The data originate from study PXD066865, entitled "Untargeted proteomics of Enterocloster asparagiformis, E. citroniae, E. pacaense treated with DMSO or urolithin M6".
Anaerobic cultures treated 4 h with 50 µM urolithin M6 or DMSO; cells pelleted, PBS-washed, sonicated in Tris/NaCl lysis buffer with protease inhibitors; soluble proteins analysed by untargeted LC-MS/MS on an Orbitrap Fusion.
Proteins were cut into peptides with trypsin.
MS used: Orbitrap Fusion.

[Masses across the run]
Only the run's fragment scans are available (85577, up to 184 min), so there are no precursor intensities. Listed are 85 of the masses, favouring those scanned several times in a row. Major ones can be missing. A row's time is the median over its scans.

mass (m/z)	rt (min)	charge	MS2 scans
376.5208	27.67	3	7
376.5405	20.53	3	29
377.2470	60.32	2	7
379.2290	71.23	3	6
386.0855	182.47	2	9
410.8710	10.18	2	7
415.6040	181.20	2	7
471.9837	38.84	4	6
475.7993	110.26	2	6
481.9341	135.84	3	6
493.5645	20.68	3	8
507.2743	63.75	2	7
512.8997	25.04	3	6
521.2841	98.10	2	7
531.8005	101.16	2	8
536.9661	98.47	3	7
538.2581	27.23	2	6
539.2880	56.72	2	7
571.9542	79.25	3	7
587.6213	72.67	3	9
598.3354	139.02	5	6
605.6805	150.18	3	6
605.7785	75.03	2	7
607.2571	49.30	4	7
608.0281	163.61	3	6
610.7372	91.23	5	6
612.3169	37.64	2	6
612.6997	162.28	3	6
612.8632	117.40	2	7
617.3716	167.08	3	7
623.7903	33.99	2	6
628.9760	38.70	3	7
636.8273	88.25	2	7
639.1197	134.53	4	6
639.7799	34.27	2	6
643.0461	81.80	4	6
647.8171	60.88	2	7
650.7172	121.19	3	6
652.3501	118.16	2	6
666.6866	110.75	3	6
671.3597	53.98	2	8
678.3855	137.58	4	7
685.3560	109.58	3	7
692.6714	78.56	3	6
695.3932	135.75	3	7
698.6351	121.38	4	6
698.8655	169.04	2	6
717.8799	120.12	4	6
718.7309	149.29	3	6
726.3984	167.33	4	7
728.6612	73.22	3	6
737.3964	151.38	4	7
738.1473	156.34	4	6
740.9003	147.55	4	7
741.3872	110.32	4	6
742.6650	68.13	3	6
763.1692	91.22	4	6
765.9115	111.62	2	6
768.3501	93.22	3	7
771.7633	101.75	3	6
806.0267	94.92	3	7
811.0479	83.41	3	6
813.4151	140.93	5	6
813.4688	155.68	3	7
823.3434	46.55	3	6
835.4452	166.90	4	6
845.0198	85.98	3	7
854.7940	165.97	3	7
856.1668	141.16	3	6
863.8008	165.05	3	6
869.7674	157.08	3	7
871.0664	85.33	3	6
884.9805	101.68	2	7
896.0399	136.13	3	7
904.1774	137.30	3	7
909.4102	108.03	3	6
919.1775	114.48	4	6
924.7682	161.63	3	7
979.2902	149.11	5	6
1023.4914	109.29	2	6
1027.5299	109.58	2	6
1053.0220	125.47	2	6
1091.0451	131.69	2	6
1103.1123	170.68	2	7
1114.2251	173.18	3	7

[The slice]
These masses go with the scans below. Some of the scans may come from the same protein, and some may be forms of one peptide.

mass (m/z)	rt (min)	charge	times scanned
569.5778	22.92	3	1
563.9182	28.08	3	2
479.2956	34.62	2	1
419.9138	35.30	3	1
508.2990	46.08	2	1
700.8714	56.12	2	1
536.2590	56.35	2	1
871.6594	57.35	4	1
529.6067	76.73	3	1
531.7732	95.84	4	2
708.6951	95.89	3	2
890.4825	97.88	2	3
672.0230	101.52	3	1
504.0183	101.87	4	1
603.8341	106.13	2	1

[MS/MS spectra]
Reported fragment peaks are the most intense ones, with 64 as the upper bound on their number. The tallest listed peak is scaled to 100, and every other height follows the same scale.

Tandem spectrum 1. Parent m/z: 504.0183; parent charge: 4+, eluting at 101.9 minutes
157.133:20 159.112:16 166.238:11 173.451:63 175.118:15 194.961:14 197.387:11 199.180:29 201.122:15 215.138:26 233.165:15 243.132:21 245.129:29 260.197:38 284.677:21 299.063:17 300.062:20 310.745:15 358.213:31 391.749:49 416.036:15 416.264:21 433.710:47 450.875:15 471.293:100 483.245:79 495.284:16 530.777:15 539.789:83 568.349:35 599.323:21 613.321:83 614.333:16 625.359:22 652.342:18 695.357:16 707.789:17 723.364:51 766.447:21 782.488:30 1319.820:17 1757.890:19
Peptide candidates:
#1 SRGEALDHVLFYGPPGLGK (near certain)
From: Holliday junction branch migration complex subunit RuvB (ruvB, C0D7P6, [Clostridium] asparagiforme)
Fragment matches: 471.293 is y5+, 539.789 is b10++, 613.321 is b11++, 483.245 is b9++, 723.364 is b13++, 433.710 is b8++, 568.349 is y6+, 284.677 is y6++, 614.333 is b6+, 159.112 is y3++, 530.777 is b10-H2O++

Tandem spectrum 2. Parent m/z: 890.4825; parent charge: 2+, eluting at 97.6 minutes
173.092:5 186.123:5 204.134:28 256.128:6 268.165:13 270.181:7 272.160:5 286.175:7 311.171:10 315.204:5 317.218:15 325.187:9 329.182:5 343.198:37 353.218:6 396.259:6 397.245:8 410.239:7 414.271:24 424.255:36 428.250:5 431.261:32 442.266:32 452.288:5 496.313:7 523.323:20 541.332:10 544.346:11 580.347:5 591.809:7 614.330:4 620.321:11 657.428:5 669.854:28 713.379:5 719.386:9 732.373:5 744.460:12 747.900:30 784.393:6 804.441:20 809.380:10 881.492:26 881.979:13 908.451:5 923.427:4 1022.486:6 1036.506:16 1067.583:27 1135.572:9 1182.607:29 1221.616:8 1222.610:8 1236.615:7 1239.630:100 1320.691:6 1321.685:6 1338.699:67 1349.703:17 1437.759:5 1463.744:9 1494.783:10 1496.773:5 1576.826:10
Peptide candidates:
#1 ATIGVVGN(deam)GEHSLINIGK (near certain)
From: Large ribosomal subunit protein uL2 (rplB, A0A3E2V8H8, Enterocloster citroniae)
Fragment matches: 1239.630 is y12+, 1338.699 is y13+, 343.198 is b4+, 424.255 is b5-H2O+, 431.261 is y4+, 442.266 is b5+, 747.900 is y15++, 1182.607 is y11+, 669.854 is y13++, 204.134 is y2+, 1067.583 is y10+, 414.271 is a5+, 523.323 is b6-H2O+, 804.441 is y16++, 1349.703 is b14+, 1036.506 is b11+, 317.218 is y3+, 268.165 is b3-H2O+, 881.979 is p-NH3++, 744.460 is y7+, 620.321 is y12++, 544.346 is y5+, 541.332 is b6+, 1494.783 is y15+, 1576.826 is b16+, 325.187 is b4-H2O+, 719.386 is y14++, 1463.744 is b15+, 1222.610 is y12-NH3+, 1221.616 is y12-H2O+, 286.175 is b3+, 591.809 is y11++, 1236.615 is b13+, 270.181 is int IGV, 1321.685 is y13-NH3+, 1320.691 is y13-H2O+, 173.092 is b2+, 657.428 is y6+, 272.160 is int TIG, 428.250 is int SLIN, 580.347 is b7-H2O+, 186.123 is y2-H2O+, 315.204 is a4+, 1437.759 is y14+, 713.379 is b8+, 732.373 is b15++

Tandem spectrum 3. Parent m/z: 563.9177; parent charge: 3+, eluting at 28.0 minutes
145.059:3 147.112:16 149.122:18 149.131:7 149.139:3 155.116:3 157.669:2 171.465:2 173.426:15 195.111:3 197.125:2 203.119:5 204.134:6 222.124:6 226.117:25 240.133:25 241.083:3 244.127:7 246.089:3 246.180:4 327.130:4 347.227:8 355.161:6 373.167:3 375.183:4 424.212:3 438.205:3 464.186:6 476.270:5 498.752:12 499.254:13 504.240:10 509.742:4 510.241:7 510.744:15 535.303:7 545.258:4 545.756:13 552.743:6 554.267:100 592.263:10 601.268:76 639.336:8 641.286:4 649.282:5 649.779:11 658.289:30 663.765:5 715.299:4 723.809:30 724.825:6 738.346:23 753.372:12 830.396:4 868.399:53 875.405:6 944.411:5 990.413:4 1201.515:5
Peptide candidates:
#1 GSVMNPNDHPHGGGEGK (near certain)
From: Large ribosomal subunit protein uL2 (rplB, A0A3E2V8H8, Enterocloster citroniae)
Fragment matches: 601.268 is y12++, 723.809 is y14++, 658.289 is y13++, 226.117 is b3-H2O+, 738.346 is y8+, 147.112 is y1+, 649.779 is y13-NH3++, 504.240 is y6+, 592.263 is y12-H2O++, 244.127 is b3+, 464.186 is int PNDH, 875.405 is y9+, 204.134 is y2+, 552.743 is y11++, 649.282 is y13-H2O++, 1201.515 is y12+, 327.130 is int PND, 715.299 is y14-NH3++, 990.413 is y10+, 641.286 is y7+, 438.205 is y9++, 373.167 is y4-NH3+, 246.089 is int MN, 145.059 is b2+
Likely interfering peptide: EKDNYETVK (2+, m/z 563.27): 246.180 is y2+, 347.227 is y3+, 476.270 is y4+, 753.372 is y6+, 868.399 is y7+

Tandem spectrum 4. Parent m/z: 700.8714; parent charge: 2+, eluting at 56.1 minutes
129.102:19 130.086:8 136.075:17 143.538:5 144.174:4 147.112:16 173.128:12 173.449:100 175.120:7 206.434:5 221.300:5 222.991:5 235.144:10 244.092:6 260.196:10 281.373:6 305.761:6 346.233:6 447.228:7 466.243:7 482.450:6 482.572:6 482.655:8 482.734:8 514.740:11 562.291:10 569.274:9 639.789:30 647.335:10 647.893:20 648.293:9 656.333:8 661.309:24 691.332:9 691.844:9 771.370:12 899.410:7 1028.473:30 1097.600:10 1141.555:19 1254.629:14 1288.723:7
Peptide candidates:
#1 RLEQEDQEILK (very likely)
From: CTP:phosphocholine cytidylyltransferase-like protein/thiamine kinase-like enzyme (ABID13_004017, A0ABV2G265, Enterocloster citroniae)
Fragment matches: 1028.473 is b8+, 129.102 is y1-H2O+, 1141.555 is b9+, 147.112 is y1+, 1254.629 is b10+, 771.370 is b6+, 514.740 is b8++, 260.196 is y2+, 656.333 is b5+, 130.086 is y1-NH3+, 899.410 is b7+

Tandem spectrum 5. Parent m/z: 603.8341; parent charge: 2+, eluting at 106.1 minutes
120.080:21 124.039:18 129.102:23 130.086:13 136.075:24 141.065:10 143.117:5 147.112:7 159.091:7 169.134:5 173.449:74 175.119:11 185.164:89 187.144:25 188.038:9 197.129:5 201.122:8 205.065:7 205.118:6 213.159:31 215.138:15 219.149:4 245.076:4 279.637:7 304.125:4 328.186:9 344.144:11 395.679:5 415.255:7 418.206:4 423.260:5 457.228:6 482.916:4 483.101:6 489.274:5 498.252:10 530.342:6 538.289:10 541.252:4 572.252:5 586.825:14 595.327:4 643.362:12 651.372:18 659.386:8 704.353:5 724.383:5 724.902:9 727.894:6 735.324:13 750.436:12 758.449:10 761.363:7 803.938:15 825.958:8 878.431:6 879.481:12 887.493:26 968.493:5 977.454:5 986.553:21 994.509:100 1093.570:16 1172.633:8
Peptide candidates:
#1 IVDEVIDYIK (near certain)
From: Thiamine-binding protein (WMQ36_30150, A0ABV1DFV7, Enterocloster hominis)
Fragment matches: 994.509 is y8+, 185.164 is a2+, 213.159 is b2+, 136.075 is immonium Y, 129.102 is y1-H2O+, 651.372 is y5+, 1093.570 is y9+, 130.086 is y1-NH3+, 750.436 is y6+, 879.481 is y7+, 344.144 is int VDE, 538.289 is y4+, 328.186 is b3+, 147.112 is y1+, 457.228 is b4+, 423.260 is y3+, 595.327 is p-NH3++, 245.076 is int DE
Likely interfering peptide: GM(ox)GTYLWVEVENIKR (3+, m/z 604.31): 175.119 is y1+, 205.065 is b2+, 530.342 is y4+, 659.386 is y5+, 758.449 is y6+, 887.493 is y7+, 1172.633 is y9+

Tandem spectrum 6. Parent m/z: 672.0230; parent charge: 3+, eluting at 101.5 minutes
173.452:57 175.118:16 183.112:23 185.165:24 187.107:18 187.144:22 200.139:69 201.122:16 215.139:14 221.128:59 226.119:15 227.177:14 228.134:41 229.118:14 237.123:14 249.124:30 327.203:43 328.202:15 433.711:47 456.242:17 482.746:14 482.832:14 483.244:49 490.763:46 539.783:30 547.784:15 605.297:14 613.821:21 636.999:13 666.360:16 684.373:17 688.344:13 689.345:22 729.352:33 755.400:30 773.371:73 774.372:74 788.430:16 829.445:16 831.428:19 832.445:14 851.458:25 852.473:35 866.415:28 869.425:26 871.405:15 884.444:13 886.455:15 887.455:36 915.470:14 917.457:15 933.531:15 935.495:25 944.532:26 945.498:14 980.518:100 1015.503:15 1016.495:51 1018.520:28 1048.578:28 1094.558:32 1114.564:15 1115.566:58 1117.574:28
Peptide candidates:
#1 SRGEALDHVLFYGPPGLGK at M+1 (toss-up)
From: Holliday junction branch migration complex subunit RuvB (ruvB, C0D7P6, [Clostridium] asparagiforme), if the peptide is right
Fragment matches: 483.244 is b9++, 433.711 is b8++, 729.352 is b7+, 539.783 is b10++, 1048.578 is y10+, 866.415 is b8+, 935.495 is y9+, 187.107 is y2-NH3+, 788.430 is y8+

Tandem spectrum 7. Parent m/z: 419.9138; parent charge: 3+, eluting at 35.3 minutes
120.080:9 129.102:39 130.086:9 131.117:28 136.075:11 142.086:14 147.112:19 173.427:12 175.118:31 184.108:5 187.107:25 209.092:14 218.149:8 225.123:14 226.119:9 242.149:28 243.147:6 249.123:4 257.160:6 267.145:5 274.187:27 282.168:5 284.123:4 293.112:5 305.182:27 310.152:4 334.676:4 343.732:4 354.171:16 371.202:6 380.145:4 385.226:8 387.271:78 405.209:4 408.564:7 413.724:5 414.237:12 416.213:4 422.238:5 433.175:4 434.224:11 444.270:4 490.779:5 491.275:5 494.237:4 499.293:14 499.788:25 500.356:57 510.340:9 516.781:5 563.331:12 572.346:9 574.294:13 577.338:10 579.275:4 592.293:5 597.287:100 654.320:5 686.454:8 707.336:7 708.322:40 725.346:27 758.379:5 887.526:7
Peptide candidates:
#1 NKQSNK(cm)LIVR (likely)
From: Large ribosomal subunit protein uL2 (rplB, A0A3E2V8H8, Enterocloster citroniae), if the peptide is right
Fragment matches: 387.271 is y3+, 500.356 is y4+, 175.118 is y1+, 274.187 is y2+, 499.788 is y8-NH3++, 499.293 is y8-H2O++, 414.237 is p-NH3+++, 226.119 is b2-NH3+, 572.346 is y9++, 686.454 is y5+, 887.526 is y7+, 243.147 is b2+, 257.160 is y2-NH3+, 371.202 is b3+, 758.379 is b6+, 444.270 is y7++, 343.732 is y5++

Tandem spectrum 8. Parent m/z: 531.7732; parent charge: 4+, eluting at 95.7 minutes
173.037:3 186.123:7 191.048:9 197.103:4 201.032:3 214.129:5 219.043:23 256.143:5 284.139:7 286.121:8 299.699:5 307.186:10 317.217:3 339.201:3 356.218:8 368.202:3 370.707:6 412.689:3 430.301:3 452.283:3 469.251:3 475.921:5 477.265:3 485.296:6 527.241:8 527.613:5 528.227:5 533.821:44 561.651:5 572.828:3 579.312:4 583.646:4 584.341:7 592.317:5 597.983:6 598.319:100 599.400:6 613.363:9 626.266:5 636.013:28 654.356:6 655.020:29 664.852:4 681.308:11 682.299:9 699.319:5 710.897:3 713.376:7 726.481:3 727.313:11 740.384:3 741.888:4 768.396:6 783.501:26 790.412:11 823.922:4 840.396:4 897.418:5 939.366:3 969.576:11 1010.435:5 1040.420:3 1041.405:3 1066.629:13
Peptide candidates:
#1 C[+58.0055]GIGRPGPC[+58.0055]TPWGKPALGLK (very likely)
From: Large ribosomal subunit protein uL2 (rplB, A0A3E2V8H8, Enterocloster citroniae)
Fragment matches: 598.319 is y17+++, 533.821 is y10++, 655.020 is y19+++, 636.013 is y18+++, 783.501 is y8+, 219.043 is b2+, 1066.629 is y10+, 681.308 is b7-H2O+, 969.576 is y9+, 790.412 is y15++, 191.048 is a2+, 682.299 is b7-NH3+, 356.218 is y10+++, 527.241 is b5-H2O+, 584.341 is y11++, 186.123 is int GK, 284.139 is int PW, 713.376 is y13++, 485.296 is y9++, 256.143 is int PW-CO, 299.699 is y6++, 528.227 is b5-NH3+, 699.319 is b7+, 214.129 is int GR, 475.921 is y13+++, 741.888 is y14++, 579.312 is y16+++, 664.852 is y12++, 726.481 is y7+, 1041.405 is b10-NH3+, 317.217 is y3+, 430.301 is y4+, 939.366 is b9-H2O+, 469.251 is int PWGK, 1040.420 is b10-H2O+, 452.283 is int PALGL, 368.202 is int GRPG, 477.265 is y18++++, 339.201 is int PALG, 201.032 is b2-H2O+

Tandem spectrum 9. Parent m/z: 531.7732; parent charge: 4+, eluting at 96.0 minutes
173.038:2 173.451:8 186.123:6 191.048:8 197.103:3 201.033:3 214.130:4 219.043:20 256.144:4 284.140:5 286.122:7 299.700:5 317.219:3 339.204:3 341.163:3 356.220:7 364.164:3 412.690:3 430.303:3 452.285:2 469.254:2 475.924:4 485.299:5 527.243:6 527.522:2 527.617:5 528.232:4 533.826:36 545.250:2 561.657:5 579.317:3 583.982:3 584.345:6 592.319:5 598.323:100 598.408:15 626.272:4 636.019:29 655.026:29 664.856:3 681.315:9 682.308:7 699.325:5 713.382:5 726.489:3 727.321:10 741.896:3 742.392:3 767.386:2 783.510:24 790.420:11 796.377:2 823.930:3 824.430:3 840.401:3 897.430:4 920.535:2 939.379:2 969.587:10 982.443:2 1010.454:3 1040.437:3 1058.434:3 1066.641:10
The same precursor as scan 8 and at about the same time. Shared peaks include that scan's y13++, y13+++, y14++, y15++, y16+++, y17+++, y18+++ and y19+++.
Peptide candidates:
#1 C[+58.0055]GIGRPGPC[+58.0055]TPWGKPALGLK (very likely)
From: Large ribosomal subunit protein uL2 (rplB, A0A3E2V8H8, Enterocloster citroniae)
Fragment matches: 598.323 is y17+++, 533.826 is y10++, 636.019 is y18+++, 655.026 is y19+++, 783.510 is y8+, 219.043 is b2+, 790.420 is y15++, 969.587 is y9+, 1066.641 is y10+, 681.315 is b7-H2O+, 191.048 is a2+, 356.220 is y10+++, 186.123 is int GK, 527.243 is b5-H2O+, 584.345 is y11++, 284.140 is int PW, 713.382 is y13++, 299.700 is y6++, 699.325 is b7+, 485.299 is y9++, 256.144 is int PW-CO, 214.130 is int GR, 475.924 is y13+++, 201.033 is b2-H2O+, 742.392 is y14++ M+1, 317.219 is y3+, 1040.437 is b10-H2O+, 1058.434 is b10+, 339.204 is int PALG, 664.856 is y12++, 726.489 is y7+, 741.896 is y14++, 341.163 is b7-H2O++, 579.317 is y16+++, 430.303 is y4+, 469.254 is int PWGK, 452.285 is int PALGL, 796.377 is b8+, 939.379 is b9-H2O+, 527.522 is p-NH3++++, 545.250 is b5+

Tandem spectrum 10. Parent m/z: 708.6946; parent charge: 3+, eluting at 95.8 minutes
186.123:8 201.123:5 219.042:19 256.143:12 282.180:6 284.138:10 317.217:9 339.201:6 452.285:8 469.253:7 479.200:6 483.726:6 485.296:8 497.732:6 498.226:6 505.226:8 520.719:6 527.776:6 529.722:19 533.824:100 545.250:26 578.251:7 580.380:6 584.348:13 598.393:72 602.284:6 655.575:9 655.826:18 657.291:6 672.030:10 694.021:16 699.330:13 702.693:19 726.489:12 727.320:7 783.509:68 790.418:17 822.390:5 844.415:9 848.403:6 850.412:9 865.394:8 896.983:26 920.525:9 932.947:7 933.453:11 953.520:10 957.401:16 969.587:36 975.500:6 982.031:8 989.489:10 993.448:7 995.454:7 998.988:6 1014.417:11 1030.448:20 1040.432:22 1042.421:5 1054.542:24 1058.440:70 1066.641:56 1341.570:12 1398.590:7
The same neutral mass as scan 8, at another charge and at about the same time. The peaks in common include that scan's y7+, y8+, y9+, y9++, y10+, y10++, y11++ and y15++.
Peptide candidates:
#1 C[+58.0055]GIGRPGPC[+58.0055]TPWGKPALGLK (very likely)
From: Large ribosomal subunit protein uL2 (rplB, A0A3E2V8H8, Enterocloster citroniae)
Fragment matches: 533.824 is y10++, 598.393 is y6+, 1058.440 is b10+, 783.509 is y8+, 1066.641 is y10+, 969.587 is y9+, 896.983 is y17++, 545.250 is b5+, 1040.432 is b10-H2O+, 1030.448 is a10+, 702.693 is p-H2O+++, 219.042 is b2+, 529.722 is b10++, 790.418 is y15++, 957.401 is b9+, 584.348 is y11++, 699.330 is b7+, 726.489 is y7+, 1341.570 is b12+, 256.143 is int PW-CO, 933.453 is b18++ M+1, 284.138 is int PW, 989.489 is b19++, 953.520 is y18++, 317.217 is y3+, 982.031 is y19++, 485.296 is y9++, 452.285 is int PALGL, 186.123 is int GK, 932.947 is b18++, 1398.590 is b13+, 578.251 is b11++, 469.253 is int PWGK, 520.719 is b10-H2O++, 339.201 is int PALG, 479.200 is b9++, 282.180 is int PAL

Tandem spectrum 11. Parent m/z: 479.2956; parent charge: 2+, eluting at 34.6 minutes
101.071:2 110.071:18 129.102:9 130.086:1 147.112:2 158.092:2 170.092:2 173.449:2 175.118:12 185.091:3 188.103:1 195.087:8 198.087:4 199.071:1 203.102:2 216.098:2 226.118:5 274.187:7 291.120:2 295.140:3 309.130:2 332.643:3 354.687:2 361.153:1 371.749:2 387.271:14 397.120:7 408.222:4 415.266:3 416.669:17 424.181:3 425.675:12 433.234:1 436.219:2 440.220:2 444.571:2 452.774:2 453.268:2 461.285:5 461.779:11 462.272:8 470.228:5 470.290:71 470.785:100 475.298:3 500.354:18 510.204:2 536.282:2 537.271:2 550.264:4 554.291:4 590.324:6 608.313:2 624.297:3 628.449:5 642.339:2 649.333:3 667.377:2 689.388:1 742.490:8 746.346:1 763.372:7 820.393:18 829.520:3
Peptide candidates:
#1 QSNKLIVR (near certain)
From: Large ribosomal subunit protein uL2 (rplB, A0A3E2V8H8, Enterocloster citroniae)
Fragment matches: 470.785 is p-NH3++, 470.290 is p-H2O++, 500.354 is y4+, 387.271 is y3+, 175.118 is y1+, 742.490 is y6+, 274.187 is y2+, 628.449 is y5+, 554.291 is b5-NH3+, 198.087 is b2-H2O+, 415.266 is y7++, 829.520 is y7+, 371.749 is y6++, 667.377 is b6-NH3+, 216.098 is b2+, 101.071 is a1+, 158.092 is y1-NH3+, 440.220 is b4-H2O+, 199.071 is b2-NH3+, 188.103 is a2+

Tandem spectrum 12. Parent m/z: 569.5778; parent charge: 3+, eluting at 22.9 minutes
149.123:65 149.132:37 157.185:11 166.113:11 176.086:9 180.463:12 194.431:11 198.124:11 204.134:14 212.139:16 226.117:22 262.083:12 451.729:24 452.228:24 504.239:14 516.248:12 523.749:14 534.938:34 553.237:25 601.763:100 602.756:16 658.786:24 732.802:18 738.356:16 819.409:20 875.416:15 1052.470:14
Relative to scan 3, the neutral mass is about 16.98 Da heavier. The peaks in common include that scan's y2+, y6+, y8+ and y9+.
Peptide candidates:
#1 GSVM(ox)NPN(deam)DHPHGGGEGK (very likely)
From: Large ribosomal subunit protein uL2 (rplB, A0A3E2V8H8, Enterocloster citroniae)
Fragment matches: 601.763 is y12++, 553.237 is y11++, 658.786 is y13++, 226.117 is b3-H2O+, 738.356 is y8+, 875.416 is y9+, 204.134 is y2+, 504.239 is y6+

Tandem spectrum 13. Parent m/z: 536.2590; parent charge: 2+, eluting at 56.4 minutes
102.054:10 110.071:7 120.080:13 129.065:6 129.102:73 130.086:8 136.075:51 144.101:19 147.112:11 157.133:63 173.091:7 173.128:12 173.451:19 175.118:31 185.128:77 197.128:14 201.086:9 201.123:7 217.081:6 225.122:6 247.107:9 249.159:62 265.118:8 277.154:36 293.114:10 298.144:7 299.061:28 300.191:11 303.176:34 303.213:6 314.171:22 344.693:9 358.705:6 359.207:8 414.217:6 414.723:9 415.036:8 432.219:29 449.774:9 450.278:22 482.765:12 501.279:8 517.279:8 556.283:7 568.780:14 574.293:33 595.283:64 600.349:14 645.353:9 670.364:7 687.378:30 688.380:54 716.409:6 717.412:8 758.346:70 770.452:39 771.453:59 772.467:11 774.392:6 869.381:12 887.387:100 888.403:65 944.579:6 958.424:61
Peptide candidates:
#1 IAEYYEGAR (near certain)
From: CTP:phosphocholine cytidylyltransferase-like protein/thiamine kinase-like enzyme (ABID13_004017, A0ABV2G265, Enterocloster citroniae)
Fragment matches: 887.387 is y7+, 185.128 is b2+, 758.346 is y6+, 595.283 is y5+, 157.133 is a2+, 958.424 is y8+, 136.075 is immonium Y, 303.176 is y3+, 175.118 is y1+, 432.219 is y4+, 314.171 is b3+, 869.381 is y7-H2O+, 102.054 is immonium E, 293.114 is int EY, 201.086 is int AE, 265.118 is int EY-CO, 173.091 is int AE-CO, 298.144 is y5++, 129.065 is int GA

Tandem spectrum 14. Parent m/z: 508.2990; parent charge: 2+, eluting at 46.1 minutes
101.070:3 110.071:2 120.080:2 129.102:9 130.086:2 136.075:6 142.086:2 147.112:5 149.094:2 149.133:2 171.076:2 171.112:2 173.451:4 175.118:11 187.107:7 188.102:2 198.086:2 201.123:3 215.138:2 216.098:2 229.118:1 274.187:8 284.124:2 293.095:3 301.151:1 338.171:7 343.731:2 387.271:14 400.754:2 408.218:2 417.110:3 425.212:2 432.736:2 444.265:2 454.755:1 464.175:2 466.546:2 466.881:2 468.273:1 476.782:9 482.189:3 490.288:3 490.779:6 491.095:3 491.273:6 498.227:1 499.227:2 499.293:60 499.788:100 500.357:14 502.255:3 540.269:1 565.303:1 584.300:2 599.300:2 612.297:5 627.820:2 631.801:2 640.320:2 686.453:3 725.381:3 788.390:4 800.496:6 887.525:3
Compared with scan 11, the neutral mass is about 58.01 Da heavier. The peaks in common include that scan's b2+, y1+, y2+, y3+ and y4+. Moved by the same mass, divided by the ion's charge: scan 11's y5+ to 686.453, y6+ to 800.496, y6++ to 400.754, y7+ to 887.525, y7++ to 444.265.
Peptide candidates:
#1 QSNK(cm)LIVR (likely)
From: Large ribosomal subunit protein uL2 (rplB, A0A3E2V8H8, Enterocloster citroniae), if the peptide is right
Fragment matches: 499.788 is p-NH3++, 499.293 is p-H2O++, 500.357 is y4+, 387.271 is y3+, 175.118 is y1+, 274.187 is y2+, 800.496 is y6+, 612.297 is b5-NH3+, 686.453 is y5+, 887.525 is y7+, 725.381 is b6-NH3+, 101.070 is a1+, 198.086 is b2-H2O+, 444.265 is y7++, 400.754 is y6++, 216.098 is b2+, 343.731 is y5++, 188.102 is a2+, 498.227 is b4-H2O+, 301.151 is int NK(cm)

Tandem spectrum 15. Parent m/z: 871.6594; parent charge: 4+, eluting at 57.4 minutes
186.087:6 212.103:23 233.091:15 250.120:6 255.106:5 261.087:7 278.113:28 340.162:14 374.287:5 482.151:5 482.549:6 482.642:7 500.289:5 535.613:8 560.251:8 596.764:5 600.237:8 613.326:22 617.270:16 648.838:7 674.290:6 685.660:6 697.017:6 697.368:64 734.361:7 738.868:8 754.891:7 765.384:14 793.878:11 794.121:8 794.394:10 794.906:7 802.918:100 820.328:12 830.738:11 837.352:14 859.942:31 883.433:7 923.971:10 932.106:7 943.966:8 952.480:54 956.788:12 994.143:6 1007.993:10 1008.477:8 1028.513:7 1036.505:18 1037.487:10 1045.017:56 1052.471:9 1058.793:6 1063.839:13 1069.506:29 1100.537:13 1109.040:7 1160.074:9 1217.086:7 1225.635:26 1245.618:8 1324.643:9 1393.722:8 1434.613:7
Peptide candidates:
#1 YNPNQGYSAGNTQGQGQNPNPAPTHSFRPAANK (very likely)
From: Cell division protein FtsZ (ftsZ, A0ABV1D9E2, Enterocloster hominis)
Fragment matches: 802.918 is y15++, 697.368 is y13++, 1045.017 is y20++, 952.480 is y18++, 859.942 is y16++, 1069.506 is y31+++, 278.113 is b2+, 1225.635 is y11+, 212.103 is int NP, 613.326 is y11++, 1036.505 is y20-NH3++, 617.270 is b5+, 837.352 is b7+, 340.162 is int PNQ, 1100.537 is y21-NH3++, 820.328 is b7-NH3+, 923.971 is y17++, 1007.993 is y19-NH3++, 794.394 is y15-NH3++, 535.613 is y15+++, 600.237 is b5-NH3+, 1393.722 is y13+, 943.966 is y18-NH3++, 261.087 is b2-NH3+, 1109.040 is y21++, 648.838 is y12++, 1434.613 is b14-H2O+, 697.017 is y20+++, 250.120 is a2+, 674.290 is b6+, 186.087 is int QG, 500.289 is y5+

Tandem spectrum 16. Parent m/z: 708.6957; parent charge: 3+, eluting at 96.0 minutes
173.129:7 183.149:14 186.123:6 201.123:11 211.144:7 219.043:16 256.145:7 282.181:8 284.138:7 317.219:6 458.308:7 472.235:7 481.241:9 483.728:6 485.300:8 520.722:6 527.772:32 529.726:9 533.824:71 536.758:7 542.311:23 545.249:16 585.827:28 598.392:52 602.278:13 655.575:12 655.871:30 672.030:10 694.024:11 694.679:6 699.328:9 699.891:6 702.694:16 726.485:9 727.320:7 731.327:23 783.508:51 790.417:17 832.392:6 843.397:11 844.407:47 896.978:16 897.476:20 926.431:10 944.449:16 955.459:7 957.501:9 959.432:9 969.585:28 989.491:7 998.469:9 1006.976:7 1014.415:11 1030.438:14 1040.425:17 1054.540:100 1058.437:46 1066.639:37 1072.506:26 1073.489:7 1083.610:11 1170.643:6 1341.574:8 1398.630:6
The same neutral mass as scan 8, at another charge and at about the same time. Shared peaks include scan 8's y3+, y7+, y8+, y9+, y9++, y10+, y10++ and y15++.
Peptide candidates:
#1 C[+58.0055]GIGRPGPC[+58.0055]TPWGKPALGLK (very likely)
From: Large ribosomal subunit protein uL2 (rplB, A0A3E2V8H8, Enterocloster citroniae)
Fragment matches: 533.824 is y10++, 598.392 is y6+, 783.508 is y8+, 1058.437 is b10+, 1066.639 is y10+, 969.585 is y9+, 897.476 is y17++ M+1, 790.417 is y15++, 1040.425 is b10-H2O+, 219.043 is b2+, 702.694 is p-H2O+++, 545.249 is b5+, 896.978 is y17++, 1030.438 is a10+, 726.485 is y7+, 699.328 is b7+, 529.726 is b10++, 282.181 is int PAL, 485.300 is y9++, 1341.574 is b12+, 284.138 is int PW, 256.145 is int PW-CO, 989.491 is b19++, 317.219 is y3+, 186.123 is int GK, 520.722 is b10-H2O++
Likely interfering peptide: LSVYHDQTQPLIEYYEK (3+, m/z 709.35): 201.123 is b2+, 602.278 is y4+, 731.327 is y5+, 843.397 is b7+, 844.407 is y6+, 944.449 is b8+, 1054.540 is y8+, 1072.506 is b9+

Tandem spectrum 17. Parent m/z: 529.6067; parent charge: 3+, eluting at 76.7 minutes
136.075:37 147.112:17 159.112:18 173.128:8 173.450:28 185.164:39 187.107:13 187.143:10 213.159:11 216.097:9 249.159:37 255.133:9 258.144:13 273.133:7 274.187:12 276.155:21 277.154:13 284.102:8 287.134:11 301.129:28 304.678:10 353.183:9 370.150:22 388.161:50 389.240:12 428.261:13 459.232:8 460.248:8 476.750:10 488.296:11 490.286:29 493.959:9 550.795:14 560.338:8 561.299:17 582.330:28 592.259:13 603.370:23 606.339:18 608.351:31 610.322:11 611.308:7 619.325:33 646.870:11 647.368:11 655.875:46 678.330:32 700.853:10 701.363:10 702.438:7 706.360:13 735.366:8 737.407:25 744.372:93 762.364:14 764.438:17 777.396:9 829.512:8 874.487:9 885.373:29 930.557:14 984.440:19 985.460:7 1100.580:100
Peptide candidates:
#1 VSYHPEGDVLTIEK (near certain)
From: Thiamine-binding protein (WMQ36_30150, A0ABV1DFV7, Enterocloster hominis)
Fragment matches: 1100.580 is y10+, 744.372 is y13++, 388.161 is int SYH, 185.164 is int VL-CO, 136.075 is immonium Y, 619.325 is y11++, 490.286 is y4+, 885.373 is b8+, 301.129 is int YH, 603.370 is y5+, 370.150 is int SYH-H2O, 276.155 is y2+, 984.440 is b9+, 159.112 is a2+, 147.112 is y1+, 550.795 is y10++, 258.144 is y2-H2O+, 187.107 is b2+, 389.240 is y3+, 213.159 is int VL, 610.322 is y11-H2O++, 700.853 is y12++, 874.487 is y8+, 735.366 is y13-H2O++, 702.438 is y6+, 273.133 is int YH-CO

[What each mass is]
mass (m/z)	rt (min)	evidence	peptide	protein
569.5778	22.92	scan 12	GSVM(ox)NPN(deam)DHPHGGGEGK	rplB
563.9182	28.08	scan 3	GSVMNPNDHPHGGGEGK	rplB
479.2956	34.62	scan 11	QSNKLIVR	rplB
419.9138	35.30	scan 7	NKQSNK(cm)LIVR (uncertain)	rplB, if the peptide is right
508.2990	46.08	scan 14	QSNK(cm)LIVR (uncertain)	rplB, if the peptide is right
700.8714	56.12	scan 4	RLEQEDQEILK	CTP:phosphocholine cytidylyltransferase-like protein/thiamine kinase-like enzyme (A0ABV2G265)
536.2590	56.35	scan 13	IAEYYEGAR	CTP:phosphocholine cytidylyltransferase-like protein/thiamine kinase-like enzyme (A0ABV2G265)
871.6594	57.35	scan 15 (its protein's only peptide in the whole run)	YNPNQGYSAGNTQGQGQNPNPAPTHSFRPAANK	ftsZ (rests on one peptide)
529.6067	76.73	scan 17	VSYHPEGDVLTIEK	Thiamine-binding protein (A0ABV1DFV7)
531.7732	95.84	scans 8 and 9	C[+58.0055]GIGRPGPC[+58.0055]TPWGKPALGLK	rplB
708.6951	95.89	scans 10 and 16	C[+58.0055]GIGRPGPC[+58.0055]TPWGKPALGLK	rplB
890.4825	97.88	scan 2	ATIGVVGN(deam)GEHSLINIGK	rplB
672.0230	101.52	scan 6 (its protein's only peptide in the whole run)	SRGEALDHVLFYGPPGLGK at M+1 (uncertain)	ruvB, if the peptide is right (rests on one peptide)
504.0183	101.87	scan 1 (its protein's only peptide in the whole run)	SRGEALDHVLFYGPPGLGK	ruvB (rests on one peptide)
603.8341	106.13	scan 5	IVDEVIDYIK	Thiamine-binding protein (A0ABV1DFV7)

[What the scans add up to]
- Scans 2, 3, 8, 9, 10, 11, 12 and 16: 4 peptides of Large ribosomal subunit protein uL2 (rplB, A0A3E2V8H8, Enterocloster citroniae). These scans cover residues 191-208, 223-259 and 266-273 of its 281 residues. Scans 7 and 14 may belong here too.
- Scans 4 and 13: 2 peptides of CTP:phosphocholine cytidylyltransferase-like protein/thiamine kinase-like enzyme (ABID13_004017, A0ABV2G265, Enterocloster citroniae). These scans cover residues 280-290 and 426-434 of its 627 residues.
- Scans 5 and 17: 2 peptides of Thiamine-binding protein (WMQ36_30150, A0ABV1DFV7, Enterocloster hominis). These scans cover residues 22-31 and 78-91 of its 98 residues.